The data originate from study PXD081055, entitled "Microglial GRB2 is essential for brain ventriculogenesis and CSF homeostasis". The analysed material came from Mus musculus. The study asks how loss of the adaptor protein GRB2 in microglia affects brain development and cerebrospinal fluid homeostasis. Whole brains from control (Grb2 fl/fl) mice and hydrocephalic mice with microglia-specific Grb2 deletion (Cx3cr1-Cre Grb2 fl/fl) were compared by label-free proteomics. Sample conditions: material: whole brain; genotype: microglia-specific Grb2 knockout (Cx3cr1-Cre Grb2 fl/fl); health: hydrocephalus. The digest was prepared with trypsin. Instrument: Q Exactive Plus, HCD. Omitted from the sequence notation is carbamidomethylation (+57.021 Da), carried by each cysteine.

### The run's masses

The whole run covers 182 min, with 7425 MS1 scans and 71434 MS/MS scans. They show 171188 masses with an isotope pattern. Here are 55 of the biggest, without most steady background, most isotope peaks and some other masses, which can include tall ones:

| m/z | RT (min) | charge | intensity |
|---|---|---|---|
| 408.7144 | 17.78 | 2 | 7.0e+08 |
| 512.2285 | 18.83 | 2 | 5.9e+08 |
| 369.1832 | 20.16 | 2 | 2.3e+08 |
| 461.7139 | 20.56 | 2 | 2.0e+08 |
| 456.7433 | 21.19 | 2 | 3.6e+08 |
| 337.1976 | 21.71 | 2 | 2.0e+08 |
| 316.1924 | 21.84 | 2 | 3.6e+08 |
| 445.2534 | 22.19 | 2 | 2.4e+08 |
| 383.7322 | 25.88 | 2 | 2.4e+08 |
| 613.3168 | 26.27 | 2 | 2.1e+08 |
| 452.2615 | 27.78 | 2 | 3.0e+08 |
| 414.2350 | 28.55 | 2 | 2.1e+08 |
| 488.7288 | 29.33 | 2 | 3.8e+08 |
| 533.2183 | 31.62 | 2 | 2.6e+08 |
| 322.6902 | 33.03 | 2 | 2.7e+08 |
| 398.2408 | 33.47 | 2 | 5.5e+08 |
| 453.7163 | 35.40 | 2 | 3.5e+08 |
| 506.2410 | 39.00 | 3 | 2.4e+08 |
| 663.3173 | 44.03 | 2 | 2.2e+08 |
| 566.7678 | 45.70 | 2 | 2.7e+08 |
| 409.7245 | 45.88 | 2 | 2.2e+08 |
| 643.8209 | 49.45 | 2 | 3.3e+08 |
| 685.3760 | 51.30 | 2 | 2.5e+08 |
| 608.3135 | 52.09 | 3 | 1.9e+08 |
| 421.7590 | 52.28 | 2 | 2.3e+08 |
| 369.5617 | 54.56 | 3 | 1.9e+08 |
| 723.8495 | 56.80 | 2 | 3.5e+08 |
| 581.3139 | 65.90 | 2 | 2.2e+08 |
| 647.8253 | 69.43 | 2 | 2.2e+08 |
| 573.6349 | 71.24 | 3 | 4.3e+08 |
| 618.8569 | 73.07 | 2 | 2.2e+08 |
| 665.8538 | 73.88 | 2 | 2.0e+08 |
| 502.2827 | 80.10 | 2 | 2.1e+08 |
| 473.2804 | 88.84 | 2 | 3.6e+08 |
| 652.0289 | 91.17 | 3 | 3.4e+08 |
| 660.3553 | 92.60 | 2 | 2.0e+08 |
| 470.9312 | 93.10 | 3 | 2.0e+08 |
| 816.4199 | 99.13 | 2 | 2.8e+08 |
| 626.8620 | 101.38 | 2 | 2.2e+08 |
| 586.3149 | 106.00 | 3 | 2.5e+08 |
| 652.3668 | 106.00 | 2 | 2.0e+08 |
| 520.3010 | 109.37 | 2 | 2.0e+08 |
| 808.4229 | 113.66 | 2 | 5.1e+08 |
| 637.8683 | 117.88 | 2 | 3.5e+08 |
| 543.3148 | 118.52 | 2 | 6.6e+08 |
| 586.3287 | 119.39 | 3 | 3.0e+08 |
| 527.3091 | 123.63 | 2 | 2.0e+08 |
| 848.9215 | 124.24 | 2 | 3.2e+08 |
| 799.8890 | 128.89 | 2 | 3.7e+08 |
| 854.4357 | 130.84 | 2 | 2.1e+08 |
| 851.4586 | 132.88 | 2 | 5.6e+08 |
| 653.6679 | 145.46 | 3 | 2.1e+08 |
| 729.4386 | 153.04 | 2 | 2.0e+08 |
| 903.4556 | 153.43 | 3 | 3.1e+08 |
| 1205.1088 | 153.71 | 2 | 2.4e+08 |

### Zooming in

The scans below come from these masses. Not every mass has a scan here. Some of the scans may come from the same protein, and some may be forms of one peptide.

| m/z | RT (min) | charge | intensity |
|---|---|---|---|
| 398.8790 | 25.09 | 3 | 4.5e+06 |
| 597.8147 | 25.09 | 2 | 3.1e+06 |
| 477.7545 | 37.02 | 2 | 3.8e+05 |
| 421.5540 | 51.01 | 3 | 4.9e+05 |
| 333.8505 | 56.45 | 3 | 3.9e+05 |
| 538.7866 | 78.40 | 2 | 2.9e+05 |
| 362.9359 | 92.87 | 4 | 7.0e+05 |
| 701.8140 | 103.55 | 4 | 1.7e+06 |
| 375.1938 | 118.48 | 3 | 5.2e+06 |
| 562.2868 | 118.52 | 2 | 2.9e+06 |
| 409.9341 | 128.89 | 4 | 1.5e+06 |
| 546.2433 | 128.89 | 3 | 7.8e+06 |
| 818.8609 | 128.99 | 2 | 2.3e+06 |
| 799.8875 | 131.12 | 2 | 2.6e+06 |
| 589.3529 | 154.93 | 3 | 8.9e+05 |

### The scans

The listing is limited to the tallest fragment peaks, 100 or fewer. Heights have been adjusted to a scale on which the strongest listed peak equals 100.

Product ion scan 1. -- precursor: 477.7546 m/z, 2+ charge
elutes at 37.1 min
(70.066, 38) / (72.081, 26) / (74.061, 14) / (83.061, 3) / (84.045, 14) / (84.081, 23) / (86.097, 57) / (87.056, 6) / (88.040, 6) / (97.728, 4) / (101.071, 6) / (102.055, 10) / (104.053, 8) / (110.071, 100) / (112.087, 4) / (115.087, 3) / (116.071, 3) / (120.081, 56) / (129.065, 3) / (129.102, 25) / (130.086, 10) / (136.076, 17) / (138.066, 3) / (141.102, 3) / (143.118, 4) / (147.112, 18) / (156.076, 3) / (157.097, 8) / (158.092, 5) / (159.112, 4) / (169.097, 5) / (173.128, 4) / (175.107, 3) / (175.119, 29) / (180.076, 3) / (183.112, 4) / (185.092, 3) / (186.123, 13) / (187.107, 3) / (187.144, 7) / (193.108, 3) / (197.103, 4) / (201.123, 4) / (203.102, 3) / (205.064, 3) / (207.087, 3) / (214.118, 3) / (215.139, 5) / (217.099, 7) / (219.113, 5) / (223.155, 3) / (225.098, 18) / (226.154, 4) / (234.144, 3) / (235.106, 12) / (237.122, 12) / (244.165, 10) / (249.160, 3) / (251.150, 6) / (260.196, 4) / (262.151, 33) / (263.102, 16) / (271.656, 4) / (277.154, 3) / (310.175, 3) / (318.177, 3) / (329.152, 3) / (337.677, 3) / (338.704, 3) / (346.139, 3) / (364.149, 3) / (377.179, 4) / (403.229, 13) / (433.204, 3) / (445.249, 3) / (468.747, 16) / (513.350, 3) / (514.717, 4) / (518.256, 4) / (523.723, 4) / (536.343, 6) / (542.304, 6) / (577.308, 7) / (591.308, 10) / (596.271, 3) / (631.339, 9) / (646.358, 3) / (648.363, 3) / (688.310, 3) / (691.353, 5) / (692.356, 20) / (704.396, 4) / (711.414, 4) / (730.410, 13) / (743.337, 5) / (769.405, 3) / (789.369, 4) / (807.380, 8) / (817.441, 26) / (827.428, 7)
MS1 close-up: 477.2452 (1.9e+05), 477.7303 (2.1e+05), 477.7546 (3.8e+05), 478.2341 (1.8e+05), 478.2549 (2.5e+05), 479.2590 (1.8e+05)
Fragment ions:
y1 175.119
y3 403.229
y4 518.256
y5 631.339
y6 730.410
y7 817.441
b2 225.098
y1-NH3 158.092
b2-H2O 207.087
a2 197.103
p-H2O++ 468.747
imm. V 72.081
imm. E-H2O 84.045
imm. L/I 86.097
imm. D 88.040
imm. E 102.055
imm. H 110.071
imm. R-NH3 112.087
Best hit: HSVLDVER - secure, 99%
Protein: Tubulinyl-Tyr carboxypeptidase 1 (Vash1, Q8C1W1)
Apparently also in the isolation window: FDTLTDSR [z=2] - y2 262.151, b2 263.102, b3 364.149, y3 377.179, y5 591.308, y6 692.356, y7 807.380

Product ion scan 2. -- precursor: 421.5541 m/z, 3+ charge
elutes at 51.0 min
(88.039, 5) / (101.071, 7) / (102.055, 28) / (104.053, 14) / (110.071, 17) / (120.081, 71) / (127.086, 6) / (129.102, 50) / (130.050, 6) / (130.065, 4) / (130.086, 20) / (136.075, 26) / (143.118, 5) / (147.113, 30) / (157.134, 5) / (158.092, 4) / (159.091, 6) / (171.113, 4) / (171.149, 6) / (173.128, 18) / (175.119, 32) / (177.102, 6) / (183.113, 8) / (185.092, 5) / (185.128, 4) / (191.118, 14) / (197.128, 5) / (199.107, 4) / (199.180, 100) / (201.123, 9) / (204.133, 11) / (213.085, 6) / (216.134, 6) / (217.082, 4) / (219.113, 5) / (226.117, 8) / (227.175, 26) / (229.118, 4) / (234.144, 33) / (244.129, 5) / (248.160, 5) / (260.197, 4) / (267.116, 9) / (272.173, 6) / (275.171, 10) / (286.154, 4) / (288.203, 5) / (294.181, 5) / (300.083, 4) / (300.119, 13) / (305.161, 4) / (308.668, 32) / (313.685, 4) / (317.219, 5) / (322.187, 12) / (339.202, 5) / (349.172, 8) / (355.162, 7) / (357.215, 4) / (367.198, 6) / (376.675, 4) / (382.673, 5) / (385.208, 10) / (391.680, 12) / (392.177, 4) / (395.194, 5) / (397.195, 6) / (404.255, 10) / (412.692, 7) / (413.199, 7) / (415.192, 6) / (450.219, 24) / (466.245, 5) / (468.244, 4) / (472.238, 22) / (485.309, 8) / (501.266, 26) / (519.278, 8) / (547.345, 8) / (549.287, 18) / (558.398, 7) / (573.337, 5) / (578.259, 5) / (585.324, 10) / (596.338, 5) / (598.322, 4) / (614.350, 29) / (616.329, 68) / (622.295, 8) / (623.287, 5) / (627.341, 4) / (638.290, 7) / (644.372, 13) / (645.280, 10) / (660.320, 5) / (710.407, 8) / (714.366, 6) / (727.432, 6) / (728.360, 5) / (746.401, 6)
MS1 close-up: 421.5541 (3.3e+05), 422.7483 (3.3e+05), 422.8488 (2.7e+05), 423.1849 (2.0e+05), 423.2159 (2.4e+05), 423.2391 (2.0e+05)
Fragment ions:
y1 147.113
y2 234.144
y3 349.172
y4 450.219
y5 549.287
b2 244.129
b3 357.215
b4 472.238
b5 585.324
b6 714.366
y1-H2O 129.102
y1-NH3 130.086
y6-H2O 660.320
y9-H2O++ 501.266
b2-H2O 226.117
b3-H2O 339.202
a1 88.039
a2 216.134
imm. E 102.055
Best hit: DKLDLEVTDSK - secure, 99%
Protein: General vesicular transport factor p115 (Uso1, Q9Z1Z0)

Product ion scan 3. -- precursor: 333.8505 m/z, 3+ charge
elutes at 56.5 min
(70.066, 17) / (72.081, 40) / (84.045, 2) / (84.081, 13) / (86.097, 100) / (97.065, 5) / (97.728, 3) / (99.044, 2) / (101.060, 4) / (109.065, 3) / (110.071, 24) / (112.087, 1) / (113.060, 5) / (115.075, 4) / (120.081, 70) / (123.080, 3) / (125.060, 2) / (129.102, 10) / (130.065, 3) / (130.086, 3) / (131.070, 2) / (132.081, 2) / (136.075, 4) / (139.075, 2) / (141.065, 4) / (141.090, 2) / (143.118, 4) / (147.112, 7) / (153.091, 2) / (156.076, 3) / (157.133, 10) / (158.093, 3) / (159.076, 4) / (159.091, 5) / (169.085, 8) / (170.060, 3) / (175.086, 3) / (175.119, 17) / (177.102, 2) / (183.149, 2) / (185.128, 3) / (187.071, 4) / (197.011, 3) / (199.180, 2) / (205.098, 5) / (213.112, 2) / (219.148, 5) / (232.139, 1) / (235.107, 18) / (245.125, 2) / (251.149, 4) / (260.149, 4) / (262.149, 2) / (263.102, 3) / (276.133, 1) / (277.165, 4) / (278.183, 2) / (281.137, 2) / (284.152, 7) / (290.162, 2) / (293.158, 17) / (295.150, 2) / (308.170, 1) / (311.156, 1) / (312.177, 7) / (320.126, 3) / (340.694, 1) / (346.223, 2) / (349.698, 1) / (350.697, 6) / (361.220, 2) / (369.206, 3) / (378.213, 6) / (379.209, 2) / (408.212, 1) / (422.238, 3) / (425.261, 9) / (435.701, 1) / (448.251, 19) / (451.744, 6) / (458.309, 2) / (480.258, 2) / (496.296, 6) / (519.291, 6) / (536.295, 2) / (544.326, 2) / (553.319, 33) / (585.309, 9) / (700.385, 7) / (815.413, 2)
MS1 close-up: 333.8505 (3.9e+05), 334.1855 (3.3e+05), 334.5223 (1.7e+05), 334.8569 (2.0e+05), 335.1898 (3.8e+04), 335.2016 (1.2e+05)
Fragment ions:
y1 175.119
y2 312.177
y3 425.261
y4 496.296
y5 553.319
y5++ 277.165
y6 700.385
y6++ 350.697
y7 815.413
y7++ 408.212
b2 185.128
y1-NH3 158.093
y2-NH3 295.150
y5-NH3 536.295
a2 157.133
int AD-CO 159.076
int FG-CO 177.102
int AD 187.071
int FG 205.098
int DF-CO 235.107
int LH 251.149
int DF 263.102
int FGA 276.133
int DFG 320.126
int GALH 379.209
imm. L/I 86.097
imm. H 110.071
imm. R-NH3 112.087
imm. F 120.081
Best hit: LADFGALHR - secure, 99%
Protein: Threonine--tRNA ligase, mitochondrial (Tars2, Q3UQ84)

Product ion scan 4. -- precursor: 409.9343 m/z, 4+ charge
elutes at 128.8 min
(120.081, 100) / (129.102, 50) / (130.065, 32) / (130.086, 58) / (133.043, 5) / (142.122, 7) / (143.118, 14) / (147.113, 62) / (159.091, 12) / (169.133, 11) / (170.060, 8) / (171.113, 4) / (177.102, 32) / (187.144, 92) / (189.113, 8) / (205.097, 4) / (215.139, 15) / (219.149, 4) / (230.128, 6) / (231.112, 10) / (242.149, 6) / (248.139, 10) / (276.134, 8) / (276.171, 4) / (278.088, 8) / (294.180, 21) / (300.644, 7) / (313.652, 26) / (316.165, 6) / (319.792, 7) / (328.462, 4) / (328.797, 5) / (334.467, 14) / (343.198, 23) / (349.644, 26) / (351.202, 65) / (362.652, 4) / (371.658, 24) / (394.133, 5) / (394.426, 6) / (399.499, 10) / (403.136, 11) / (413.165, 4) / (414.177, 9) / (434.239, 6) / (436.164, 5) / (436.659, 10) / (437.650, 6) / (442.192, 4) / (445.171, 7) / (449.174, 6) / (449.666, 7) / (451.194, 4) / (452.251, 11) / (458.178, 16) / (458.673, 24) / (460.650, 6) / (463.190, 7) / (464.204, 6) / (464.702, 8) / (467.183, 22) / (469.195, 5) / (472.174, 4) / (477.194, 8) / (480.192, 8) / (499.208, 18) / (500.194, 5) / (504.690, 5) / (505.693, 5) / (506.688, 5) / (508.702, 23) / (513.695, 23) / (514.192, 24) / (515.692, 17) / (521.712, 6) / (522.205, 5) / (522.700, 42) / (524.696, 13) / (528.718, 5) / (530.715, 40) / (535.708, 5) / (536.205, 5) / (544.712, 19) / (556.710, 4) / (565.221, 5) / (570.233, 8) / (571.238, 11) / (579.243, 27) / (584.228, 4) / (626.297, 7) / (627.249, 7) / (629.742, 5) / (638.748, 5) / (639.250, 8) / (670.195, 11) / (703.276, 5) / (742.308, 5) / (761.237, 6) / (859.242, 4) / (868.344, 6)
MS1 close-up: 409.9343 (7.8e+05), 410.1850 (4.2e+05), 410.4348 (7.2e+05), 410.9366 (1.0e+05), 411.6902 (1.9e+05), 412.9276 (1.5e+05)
Fragment ions:
y1 147.113
y2 294.180
y3 351.202
y4 452.251
y8++ 524.696
b2 215.139
b3 343.198
b6 742.308
y1-H2O 129.102
y1-NH3 130.086
y2-H2O 276.171
y4-H2O 434.239
y8-H2O++ 515.692
y9-H2O++ 565.221
y10-NH3++ 639.250
y11-NH3++ 703.276
a2 187.144
imm. F 120.081
imm. C(cam) 133.043
imm. W 159.091
Best hit: TIQFVDWCPTGFK with a calcium ion in place of two protons (+37.947 Da); the site is not settled - probable, 90%
Protein: Tubulin alpha-1A chain (Tuba1a, P68369) (or a close relative)

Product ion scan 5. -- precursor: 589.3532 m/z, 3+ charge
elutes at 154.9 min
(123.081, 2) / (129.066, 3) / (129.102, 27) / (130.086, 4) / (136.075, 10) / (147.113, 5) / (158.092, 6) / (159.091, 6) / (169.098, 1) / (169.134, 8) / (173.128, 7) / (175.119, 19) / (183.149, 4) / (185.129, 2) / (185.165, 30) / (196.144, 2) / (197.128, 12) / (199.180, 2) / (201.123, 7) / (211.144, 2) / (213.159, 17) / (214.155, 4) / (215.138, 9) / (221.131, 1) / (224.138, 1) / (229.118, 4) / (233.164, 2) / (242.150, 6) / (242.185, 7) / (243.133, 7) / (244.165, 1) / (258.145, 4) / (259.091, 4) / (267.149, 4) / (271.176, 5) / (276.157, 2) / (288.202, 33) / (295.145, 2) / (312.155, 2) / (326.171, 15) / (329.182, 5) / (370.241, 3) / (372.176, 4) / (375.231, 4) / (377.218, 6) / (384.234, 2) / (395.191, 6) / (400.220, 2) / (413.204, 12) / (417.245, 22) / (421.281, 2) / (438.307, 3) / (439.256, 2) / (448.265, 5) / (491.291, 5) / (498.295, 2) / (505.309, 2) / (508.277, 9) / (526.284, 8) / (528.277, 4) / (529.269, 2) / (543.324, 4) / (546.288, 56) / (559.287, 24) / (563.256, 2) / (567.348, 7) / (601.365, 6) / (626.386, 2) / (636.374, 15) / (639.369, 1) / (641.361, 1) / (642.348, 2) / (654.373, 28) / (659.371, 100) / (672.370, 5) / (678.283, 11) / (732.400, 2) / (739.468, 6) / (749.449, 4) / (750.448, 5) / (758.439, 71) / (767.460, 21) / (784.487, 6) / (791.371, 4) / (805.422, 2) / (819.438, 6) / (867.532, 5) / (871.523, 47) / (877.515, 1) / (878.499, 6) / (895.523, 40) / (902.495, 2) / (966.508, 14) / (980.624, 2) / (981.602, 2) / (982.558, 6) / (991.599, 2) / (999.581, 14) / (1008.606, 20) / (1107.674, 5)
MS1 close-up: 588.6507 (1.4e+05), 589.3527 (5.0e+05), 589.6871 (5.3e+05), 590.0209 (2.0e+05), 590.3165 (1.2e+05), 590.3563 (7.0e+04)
Fragment ions:
y1 175.119
y2 288.202
y3 417.245
y4 546.288
y5 659.371
y6 758.439
y7 871.523
y8 999.581
b2 242.185
b4 438.307
b5 567.348
b7 767.460
b7++ 384.234
b8 895.523
b8++ 448.265
b9 1008.606
b10 1107.674
y1-NH3 158.092
y2-NH3 271.176
y3-NH3 400.220
y4-H2O 528.277
y5-H2O 641.361
y5-NH3 642.348
y8-NH3 982.558
y8-H2O++ 491.291
b4-NH3 421.281
b4-NH3++ 211.144
b6-H2O 636.374
b7-H2O 749.449
b7-H2O++ 375.231
b8-H2O 877.515
b8-NH3 878.499
b8-H2O++ 439.256
a7 739.468
a8 867.532
int PV-CO 169.134
int SI-CO 173.128
int IV-CO 185.165
int PV 197.128
int SI 201.123
int IV 213.159
int IQ-CO 214.155
int LE-CO 215.138
int VE 229.118
int IQ 242.150
int LE 243.133
int EE 259.091
int PVE 326.171
int SIQ 329.182
int LEE 372.176
int PVES 413.204
int PVESI 526.284
Best hit: KLPVESIQIVLEELR - secure, 99%
Protein: Vacuolar protein-sorting-associated protein 25 (Vps25, Q9CQ80)

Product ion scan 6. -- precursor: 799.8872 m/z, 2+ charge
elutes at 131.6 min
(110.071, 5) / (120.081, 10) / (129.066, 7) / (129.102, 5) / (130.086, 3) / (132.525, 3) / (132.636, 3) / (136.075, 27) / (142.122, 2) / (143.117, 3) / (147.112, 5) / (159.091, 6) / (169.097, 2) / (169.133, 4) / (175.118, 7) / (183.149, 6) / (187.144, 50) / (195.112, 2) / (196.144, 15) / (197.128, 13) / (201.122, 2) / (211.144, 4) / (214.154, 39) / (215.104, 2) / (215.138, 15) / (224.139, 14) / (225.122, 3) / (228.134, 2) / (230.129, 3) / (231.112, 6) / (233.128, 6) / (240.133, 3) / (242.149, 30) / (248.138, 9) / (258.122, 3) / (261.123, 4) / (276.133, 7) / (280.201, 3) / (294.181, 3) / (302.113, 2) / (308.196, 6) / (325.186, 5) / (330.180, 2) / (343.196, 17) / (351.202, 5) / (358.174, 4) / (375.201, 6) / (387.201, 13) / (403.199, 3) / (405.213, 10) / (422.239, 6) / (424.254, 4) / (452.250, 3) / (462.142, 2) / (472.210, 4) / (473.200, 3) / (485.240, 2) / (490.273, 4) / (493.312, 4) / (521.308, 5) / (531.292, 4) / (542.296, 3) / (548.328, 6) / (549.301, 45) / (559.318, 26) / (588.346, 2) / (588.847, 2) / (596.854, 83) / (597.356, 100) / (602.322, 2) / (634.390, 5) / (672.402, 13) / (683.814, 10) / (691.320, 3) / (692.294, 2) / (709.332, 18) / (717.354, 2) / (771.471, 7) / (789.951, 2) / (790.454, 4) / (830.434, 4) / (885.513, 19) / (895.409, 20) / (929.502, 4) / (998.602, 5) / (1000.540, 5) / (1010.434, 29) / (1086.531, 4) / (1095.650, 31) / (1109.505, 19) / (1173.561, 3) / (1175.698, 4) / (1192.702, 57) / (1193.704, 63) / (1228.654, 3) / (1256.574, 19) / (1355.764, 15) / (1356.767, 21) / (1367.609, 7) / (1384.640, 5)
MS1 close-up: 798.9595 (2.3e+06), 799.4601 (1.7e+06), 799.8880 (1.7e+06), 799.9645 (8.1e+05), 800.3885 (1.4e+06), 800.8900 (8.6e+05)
Compared with scan 4, this peptide measures about 37.95 Da lighter. The peaks in common include scan 4's b2, b3, y1, y2, y3 and y4.
Fragment ions:
y1 147.112
y2 294.181
y3 351.202
y4 452.250
y5 549.301
y6 709.332
y7 895.409
y8 1010.434
y9 1109.505
y10 1256.574
y11 1384.640
b2 215.138
b3 343.196
y1-H2O 129.102
y1-NH3 130.086
y5-H2O 531.292
y6-H2O 691.320
y11-NH3 1367.609
y11-H2O++ 683.814
b2-H2O 197.128
b3-H2O 325.186
a2 187.144
int QFV 375.201
int PTGF 403.199
int DWC 462.142
imm. F 120.081
imm. W 159.091
Best hit: TIQFVDWCPTGFK - secure, 99%
Protein: Tubulin alpha-1A chain (Tuba1a, P68369) (or a close relative)
Apparently also in the isolation window: QIYPPINVLPSLSR [z=2] - y1 175.118, b2 242.149, b3 405.213, y5 559.318, y6 672.402, y7 771.471, y8 885.513, y9 998.602, y10 1095.650, y11 1192.702, y12 1355.764

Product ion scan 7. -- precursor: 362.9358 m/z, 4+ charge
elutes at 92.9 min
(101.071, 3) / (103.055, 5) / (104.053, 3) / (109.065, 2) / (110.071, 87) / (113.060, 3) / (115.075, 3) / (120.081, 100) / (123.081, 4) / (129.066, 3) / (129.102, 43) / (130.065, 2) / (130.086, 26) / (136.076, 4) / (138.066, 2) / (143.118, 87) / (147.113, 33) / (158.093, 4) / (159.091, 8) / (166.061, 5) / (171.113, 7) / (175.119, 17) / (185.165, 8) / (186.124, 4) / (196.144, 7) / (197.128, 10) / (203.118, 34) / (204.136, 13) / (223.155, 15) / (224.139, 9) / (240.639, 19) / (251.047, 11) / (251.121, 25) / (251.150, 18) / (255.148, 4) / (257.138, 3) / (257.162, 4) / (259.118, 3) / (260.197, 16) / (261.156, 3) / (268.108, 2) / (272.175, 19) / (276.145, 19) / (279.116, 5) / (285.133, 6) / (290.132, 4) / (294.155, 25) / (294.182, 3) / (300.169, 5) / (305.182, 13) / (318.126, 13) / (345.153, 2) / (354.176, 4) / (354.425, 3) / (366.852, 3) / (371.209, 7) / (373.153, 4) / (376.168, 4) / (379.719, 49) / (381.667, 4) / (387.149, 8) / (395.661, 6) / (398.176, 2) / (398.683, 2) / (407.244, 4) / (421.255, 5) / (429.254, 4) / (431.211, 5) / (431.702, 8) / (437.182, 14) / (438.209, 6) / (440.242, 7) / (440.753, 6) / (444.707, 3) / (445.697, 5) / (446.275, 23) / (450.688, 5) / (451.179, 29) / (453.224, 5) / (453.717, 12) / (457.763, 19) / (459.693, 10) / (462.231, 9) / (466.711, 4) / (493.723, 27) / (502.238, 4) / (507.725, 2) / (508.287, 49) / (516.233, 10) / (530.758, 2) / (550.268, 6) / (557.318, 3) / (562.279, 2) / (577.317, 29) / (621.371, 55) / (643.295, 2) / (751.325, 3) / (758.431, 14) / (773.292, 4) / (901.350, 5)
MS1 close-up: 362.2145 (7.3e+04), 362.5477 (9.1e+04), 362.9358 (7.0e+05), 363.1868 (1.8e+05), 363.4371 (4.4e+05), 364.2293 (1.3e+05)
Fragment ions:
y1 147.113
y2 204.136
y3 305.182
y8++ 462.231
y9++ 530.758
y9+++ 354.176
b6++ 395.661
b7++ 459.693
b8++ 516.233
y1-H2O 129.102
y1-NH3 130.086
y2-H2O 186.124
y8-H2O++ 453.224
y8-NH3++ 453.717
b2-H2O 224.139
b3-H2O 371.209
b6-NH3 773.292
b6-NH3++ 387.149
b7-NH3 901.350
b7-H2O++ 450.688
b7-NH3++ 451.179
b8-NH3++ 507.725
b11-NH3++ 643.295
a1 101.071
imm. H 110.071
imm. F 120.081
Best hit: QLFHPEQLITGK + a calcium ion in place of two protons (+37.947 Da) (site open) - probable, 90%
Protein: Tubulin alpha-1A chain (Tuba1a, P68369) (or a close relative)

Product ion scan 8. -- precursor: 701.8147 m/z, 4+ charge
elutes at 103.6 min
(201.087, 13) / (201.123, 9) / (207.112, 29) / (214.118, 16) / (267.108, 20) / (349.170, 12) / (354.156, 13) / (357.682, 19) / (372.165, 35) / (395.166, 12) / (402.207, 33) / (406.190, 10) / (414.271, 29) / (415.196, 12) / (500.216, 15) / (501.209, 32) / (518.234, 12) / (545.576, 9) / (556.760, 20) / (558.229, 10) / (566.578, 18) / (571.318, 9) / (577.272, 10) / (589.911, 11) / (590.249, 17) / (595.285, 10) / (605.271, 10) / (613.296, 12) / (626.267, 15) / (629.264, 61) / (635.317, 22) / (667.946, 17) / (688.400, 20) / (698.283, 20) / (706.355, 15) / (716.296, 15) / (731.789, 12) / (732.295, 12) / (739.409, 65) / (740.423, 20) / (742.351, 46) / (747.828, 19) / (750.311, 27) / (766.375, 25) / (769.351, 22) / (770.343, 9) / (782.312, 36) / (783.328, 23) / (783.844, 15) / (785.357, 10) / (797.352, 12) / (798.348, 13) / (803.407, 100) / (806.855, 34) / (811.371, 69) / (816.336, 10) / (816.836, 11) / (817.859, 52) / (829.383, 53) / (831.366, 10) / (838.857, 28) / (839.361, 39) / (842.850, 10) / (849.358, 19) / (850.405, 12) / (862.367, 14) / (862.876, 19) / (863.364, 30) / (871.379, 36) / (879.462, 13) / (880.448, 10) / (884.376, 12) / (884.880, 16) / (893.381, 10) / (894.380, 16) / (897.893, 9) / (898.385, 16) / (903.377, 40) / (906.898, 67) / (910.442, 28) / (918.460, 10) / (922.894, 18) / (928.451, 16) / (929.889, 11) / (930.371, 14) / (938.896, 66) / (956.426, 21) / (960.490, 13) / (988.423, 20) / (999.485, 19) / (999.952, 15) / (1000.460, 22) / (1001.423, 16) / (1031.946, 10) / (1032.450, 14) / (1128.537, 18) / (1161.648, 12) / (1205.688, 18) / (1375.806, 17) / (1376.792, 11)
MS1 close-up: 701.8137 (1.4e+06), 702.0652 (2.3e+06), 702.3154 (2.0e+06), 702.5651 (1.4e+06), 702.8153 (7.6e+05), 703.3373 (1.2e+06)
Fragment ions: no assignments
Best hit: none found

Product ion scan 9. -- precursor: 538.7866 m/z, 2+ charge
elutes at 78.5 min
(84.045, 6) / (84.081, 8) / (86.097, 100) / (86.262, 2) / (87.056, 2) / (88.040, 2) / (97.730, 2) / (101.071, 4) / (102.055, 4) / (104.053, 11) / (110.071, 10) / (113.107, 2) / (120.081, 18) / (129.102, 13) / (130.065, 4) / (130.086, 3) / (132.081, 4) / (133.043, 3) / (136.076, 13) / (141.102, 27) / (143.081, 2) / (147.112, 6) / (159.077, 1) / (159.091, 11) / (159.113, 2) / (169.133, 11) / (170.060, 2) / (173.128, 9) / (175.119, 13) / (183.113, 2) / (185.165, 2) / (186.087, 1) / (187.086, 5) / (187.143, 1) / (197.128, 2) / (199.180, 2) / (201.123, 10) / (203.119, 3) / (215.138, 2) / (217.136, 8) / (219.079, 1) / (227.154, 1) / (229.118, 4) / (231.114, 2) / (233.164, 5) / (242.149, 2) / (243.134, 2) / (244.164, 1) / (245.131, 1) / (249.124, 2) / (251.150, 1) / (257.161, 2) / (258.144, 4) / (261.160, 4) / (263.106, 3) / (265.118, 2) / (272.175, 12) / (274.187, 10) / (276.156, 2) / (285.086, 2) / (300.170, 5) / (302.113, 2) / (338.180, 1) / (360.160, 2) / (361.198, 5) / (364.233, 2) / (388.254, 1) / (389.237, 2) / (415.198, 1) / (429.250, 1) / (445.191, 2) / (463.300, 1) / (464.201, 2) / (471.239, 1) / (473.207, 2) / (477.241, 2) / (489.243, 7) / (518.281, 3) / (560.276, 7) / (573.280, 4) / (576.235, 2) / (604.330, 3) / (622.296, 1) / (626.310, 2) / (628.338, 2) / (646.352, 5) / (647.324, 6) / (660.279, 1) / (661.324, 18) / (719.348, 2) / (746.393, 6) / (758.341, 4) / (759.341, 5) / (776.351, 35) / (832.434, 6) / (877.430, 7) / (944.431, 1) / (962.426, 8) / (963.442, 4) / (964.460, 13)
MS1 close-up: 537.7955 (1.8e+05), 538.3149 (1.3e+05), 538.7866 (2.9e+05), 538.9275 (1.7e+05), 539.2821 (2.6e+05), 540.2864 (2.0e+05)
Fragment ions:
y1 147.112
y3 388.254
y5 604.330
y7 832.434
b2 245.131
b3 360.160
y1-H2O 129.102
y1-NH3 130.086
y2-H2O 257.161
y2-NH3 258.144
a2 217.136
int DITD 445.191
imm. Q-NH3 84.045
imm. K-NH3 84.081
imm. L/I 86.097
imm. D 88.040
imm. Q 101.071
imm. M 104.053
Best hit: LMDITDIQK - secure, 98%
Protein: GRAM domain-containing protein 4 (Gramd4, Q8CB44)

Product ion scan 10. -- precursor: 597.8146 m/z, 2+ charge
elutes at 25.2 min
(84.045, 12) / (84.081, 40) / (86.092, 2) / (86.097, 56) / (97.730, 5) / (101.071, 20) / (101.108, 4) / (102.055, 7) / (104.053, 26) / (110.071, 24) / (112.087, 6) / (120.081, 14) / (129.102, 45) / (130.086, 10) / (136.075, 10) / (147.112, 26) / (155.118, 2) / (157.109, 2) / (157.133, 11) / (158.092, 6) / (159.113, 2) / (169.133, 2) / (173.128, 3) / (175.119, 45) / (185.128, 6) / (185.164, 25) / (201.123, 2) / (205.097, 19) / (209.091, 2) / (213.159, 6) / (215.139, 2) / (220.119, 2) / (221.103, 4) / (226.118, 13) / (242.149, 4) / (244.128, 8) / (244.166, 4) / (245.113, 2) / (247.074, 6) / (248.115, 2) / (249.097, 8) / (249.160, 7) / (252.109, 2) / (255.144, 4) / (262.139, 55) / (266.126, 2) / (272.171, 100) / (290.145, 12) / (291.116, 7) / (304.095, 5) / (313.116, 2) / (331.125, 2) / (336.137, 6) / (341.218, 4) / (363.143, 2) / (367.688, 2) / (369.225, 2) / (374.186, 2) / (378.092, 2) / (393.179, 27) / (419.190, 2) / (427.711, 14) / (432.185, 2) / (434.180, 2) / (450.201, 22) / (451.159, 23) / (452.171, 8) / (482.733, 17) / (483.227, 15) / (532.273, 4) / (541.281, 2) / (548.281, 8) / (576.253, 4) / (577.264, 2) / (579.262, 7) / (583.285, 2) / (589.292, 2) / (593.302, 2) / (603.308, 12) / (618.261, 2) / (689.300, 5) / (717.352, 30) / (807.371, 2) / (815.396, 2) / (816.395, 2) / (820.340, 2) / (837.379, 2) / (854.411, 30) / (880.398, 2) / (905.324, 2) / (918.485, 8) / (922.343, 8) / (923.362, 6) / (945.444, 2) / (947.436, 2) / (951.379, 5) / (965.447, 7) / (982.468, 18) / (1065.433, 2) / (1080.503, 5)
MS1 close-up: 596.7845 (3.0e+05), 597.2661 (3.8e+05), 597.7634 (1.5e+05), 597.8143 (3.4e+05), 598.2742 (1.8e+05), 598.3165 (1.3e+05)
Fragment ions:
y1 175.119
y2 290.145
y3 419.190
y4 532.273
y5 603.308
y6 717.352
y7 854.411
y7++ 427.711
y8 982.468
y9++ 548.281
b2 213.159
b3 341.218
y1-H2O 157.109
y1-NH3 158.092
y7-NH3 837.379
y8-NH3 965.447
y8-H2O++ 482.733
y8-NH3++ 483.227
a2 185.164
imm. E-H2O 84.045
imm. L/I 86.097
imm. Q 101.071
imm. E 102.055
imm. H 110.071
imm. R-NH3 112.087
Best hit: VIQHNALEDR - secure, 99%
Protein: Dynamin-like GTPase OPA1, mitochondrial (Opa1, P58281)

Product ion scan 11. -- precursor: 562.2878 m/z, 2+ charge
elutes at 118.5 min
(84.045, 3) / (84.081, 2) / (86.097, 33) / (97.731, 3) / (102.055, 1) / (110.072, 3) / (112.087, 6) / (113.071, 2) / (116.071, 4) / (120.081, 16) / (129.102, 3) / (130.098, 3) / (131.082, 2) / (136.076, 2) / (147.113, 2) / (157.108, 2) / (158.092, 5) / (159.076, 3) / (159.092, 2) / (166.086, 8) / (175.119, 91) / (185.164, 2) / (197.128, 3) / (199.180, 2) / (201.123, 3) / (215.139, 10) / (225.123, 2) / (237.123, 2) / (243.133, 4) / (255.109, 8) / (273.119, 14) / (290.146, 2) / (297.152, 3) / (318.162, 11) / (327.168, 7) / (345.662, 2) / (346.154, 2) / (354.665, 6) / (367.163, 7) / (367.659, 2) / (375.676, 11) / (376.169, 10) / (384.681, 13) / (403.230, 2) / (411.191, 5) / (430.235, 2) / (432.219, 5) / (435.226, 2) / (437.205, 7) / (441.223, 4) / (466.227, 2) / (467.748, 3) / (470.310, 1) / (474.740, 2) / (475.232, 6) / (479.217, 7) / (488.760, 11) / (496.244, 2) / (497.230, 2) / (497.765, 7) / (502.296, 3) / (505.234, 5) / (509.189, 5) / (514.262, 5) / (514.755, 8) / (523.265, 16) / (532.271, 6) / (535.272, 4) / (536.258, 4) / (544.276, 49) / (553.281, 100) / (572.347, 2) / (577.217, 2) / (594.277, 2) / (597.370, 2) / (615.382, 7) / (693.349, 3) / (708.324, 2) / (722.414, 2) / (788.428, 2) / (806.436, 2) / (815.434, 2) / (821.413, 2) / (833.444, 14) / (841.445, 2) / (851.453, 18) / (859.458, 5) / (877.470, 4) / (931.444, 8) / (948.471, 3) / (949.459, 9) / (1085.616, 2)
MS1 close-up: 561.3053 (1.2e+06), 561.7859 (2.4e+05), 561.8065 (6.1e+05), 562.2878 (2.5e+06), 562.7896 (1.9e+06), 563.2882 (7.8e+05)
Fragment ions:
y1 175.119
y2 290.146
y3 403.230
y4 502.296
y5 615.382
y6++ 384.681
y7++ 441.223
y8++ 497.765
b2 243.133
b4 509.189
b8 949.459
y1-H2O 157.108
y1-NH3 158.092
y2-NH3 273.119
y5-H2O 597.370
y6-H2O++ 375.676
y6-NH3++ 376.169
y7-H2O++ 432.219
y8-H2O++ 488.760
b2-H2O 225.123
b8-H2O 931.444
a1 102.055
a2 215.139
p-H2O++ 553.281
int ID(+37.95)LV 479.217
imm. E-H2O 84.045
imm. L/I 86.097
imm. R-NH3 112.087
Best hit: EIIDLVLDR plus a calcium ion in place of two protons (+37.947 Da), site not determined - probable, 90%
Protein: Tubulin alpha-1A chain (Tuba1a, P68369) (or a close relative)

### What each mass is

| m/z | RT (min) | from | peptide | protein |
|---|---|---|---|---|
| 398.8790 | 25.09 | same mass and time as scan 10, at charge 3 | VIQHNALEDR | Opa1 |
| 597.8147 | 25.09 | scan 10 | VIQHNALEDR | Opa1 |
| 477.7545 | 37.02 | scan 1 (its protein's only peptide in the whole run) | HSVLDVER | Vash1 (rests on one peptide) |
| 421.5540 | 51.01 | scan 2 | DKLDLEVTDSK | Uso1 |
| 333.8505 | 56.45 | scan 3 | LADFGALHR | Tars2 |
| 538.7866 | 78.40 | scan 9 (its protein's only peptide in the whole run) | LMDITDIQK | Gramd4 (rests on one peptide) |
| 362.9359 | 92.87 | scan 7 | QLFHPEQLITGK and a calcium ion in place of two protons (+37.947 Da), position not fixed by the fragments | Tuba1a (or a close relative) |
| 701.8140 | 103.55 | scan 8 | not assigned | - |
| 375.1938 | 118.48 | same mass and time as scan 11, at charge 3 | EIIDLVLDR, carrying a calcium ion in place of two protons (+37.947 Da) at an undetermined site | Tuba1a (or a close relative) |
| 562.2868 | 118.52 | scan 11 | EIIDLVLDR plus a calcium ion in place of two protons (+37.947 Da), site not determined | Tuba1a (or a close relative) |
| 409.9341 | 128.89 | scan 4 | TIQFVDWCPTGFK and a calcium ion in place of two protons (+37.947 Da), position not fixed by the fragments | Tuba1a (or a close relative) |
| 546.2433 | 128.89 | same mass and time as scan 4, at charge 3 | TIQFVDWCPTGFK with a calcium ion in place of two protons (+37.947 Da) (unlocalised) | Tuba1a (or a close relative) |
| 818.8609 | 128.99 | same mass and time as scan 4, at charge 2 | TIQFVDWCPTGFK plus a calcium ion in place of two protons (+37.947 Da), site not determined | Tuba1a (or a close relative) |
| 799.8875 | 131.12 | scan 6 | TIQFVDWCPTGFK | Tuba1a (or a close relative) |
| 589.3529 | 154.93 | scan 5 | KLPVESIQIVLEELR | Vps25 |

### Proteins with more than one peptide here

- Scans 4, 6, 7 and 11: 3 peptides of Tubulin alpha-1A chain (Tuba1a, P68369). These scans cover residues 85-96, 113-121 and 340-352 of its 451 residues. Each could also come from a close relative.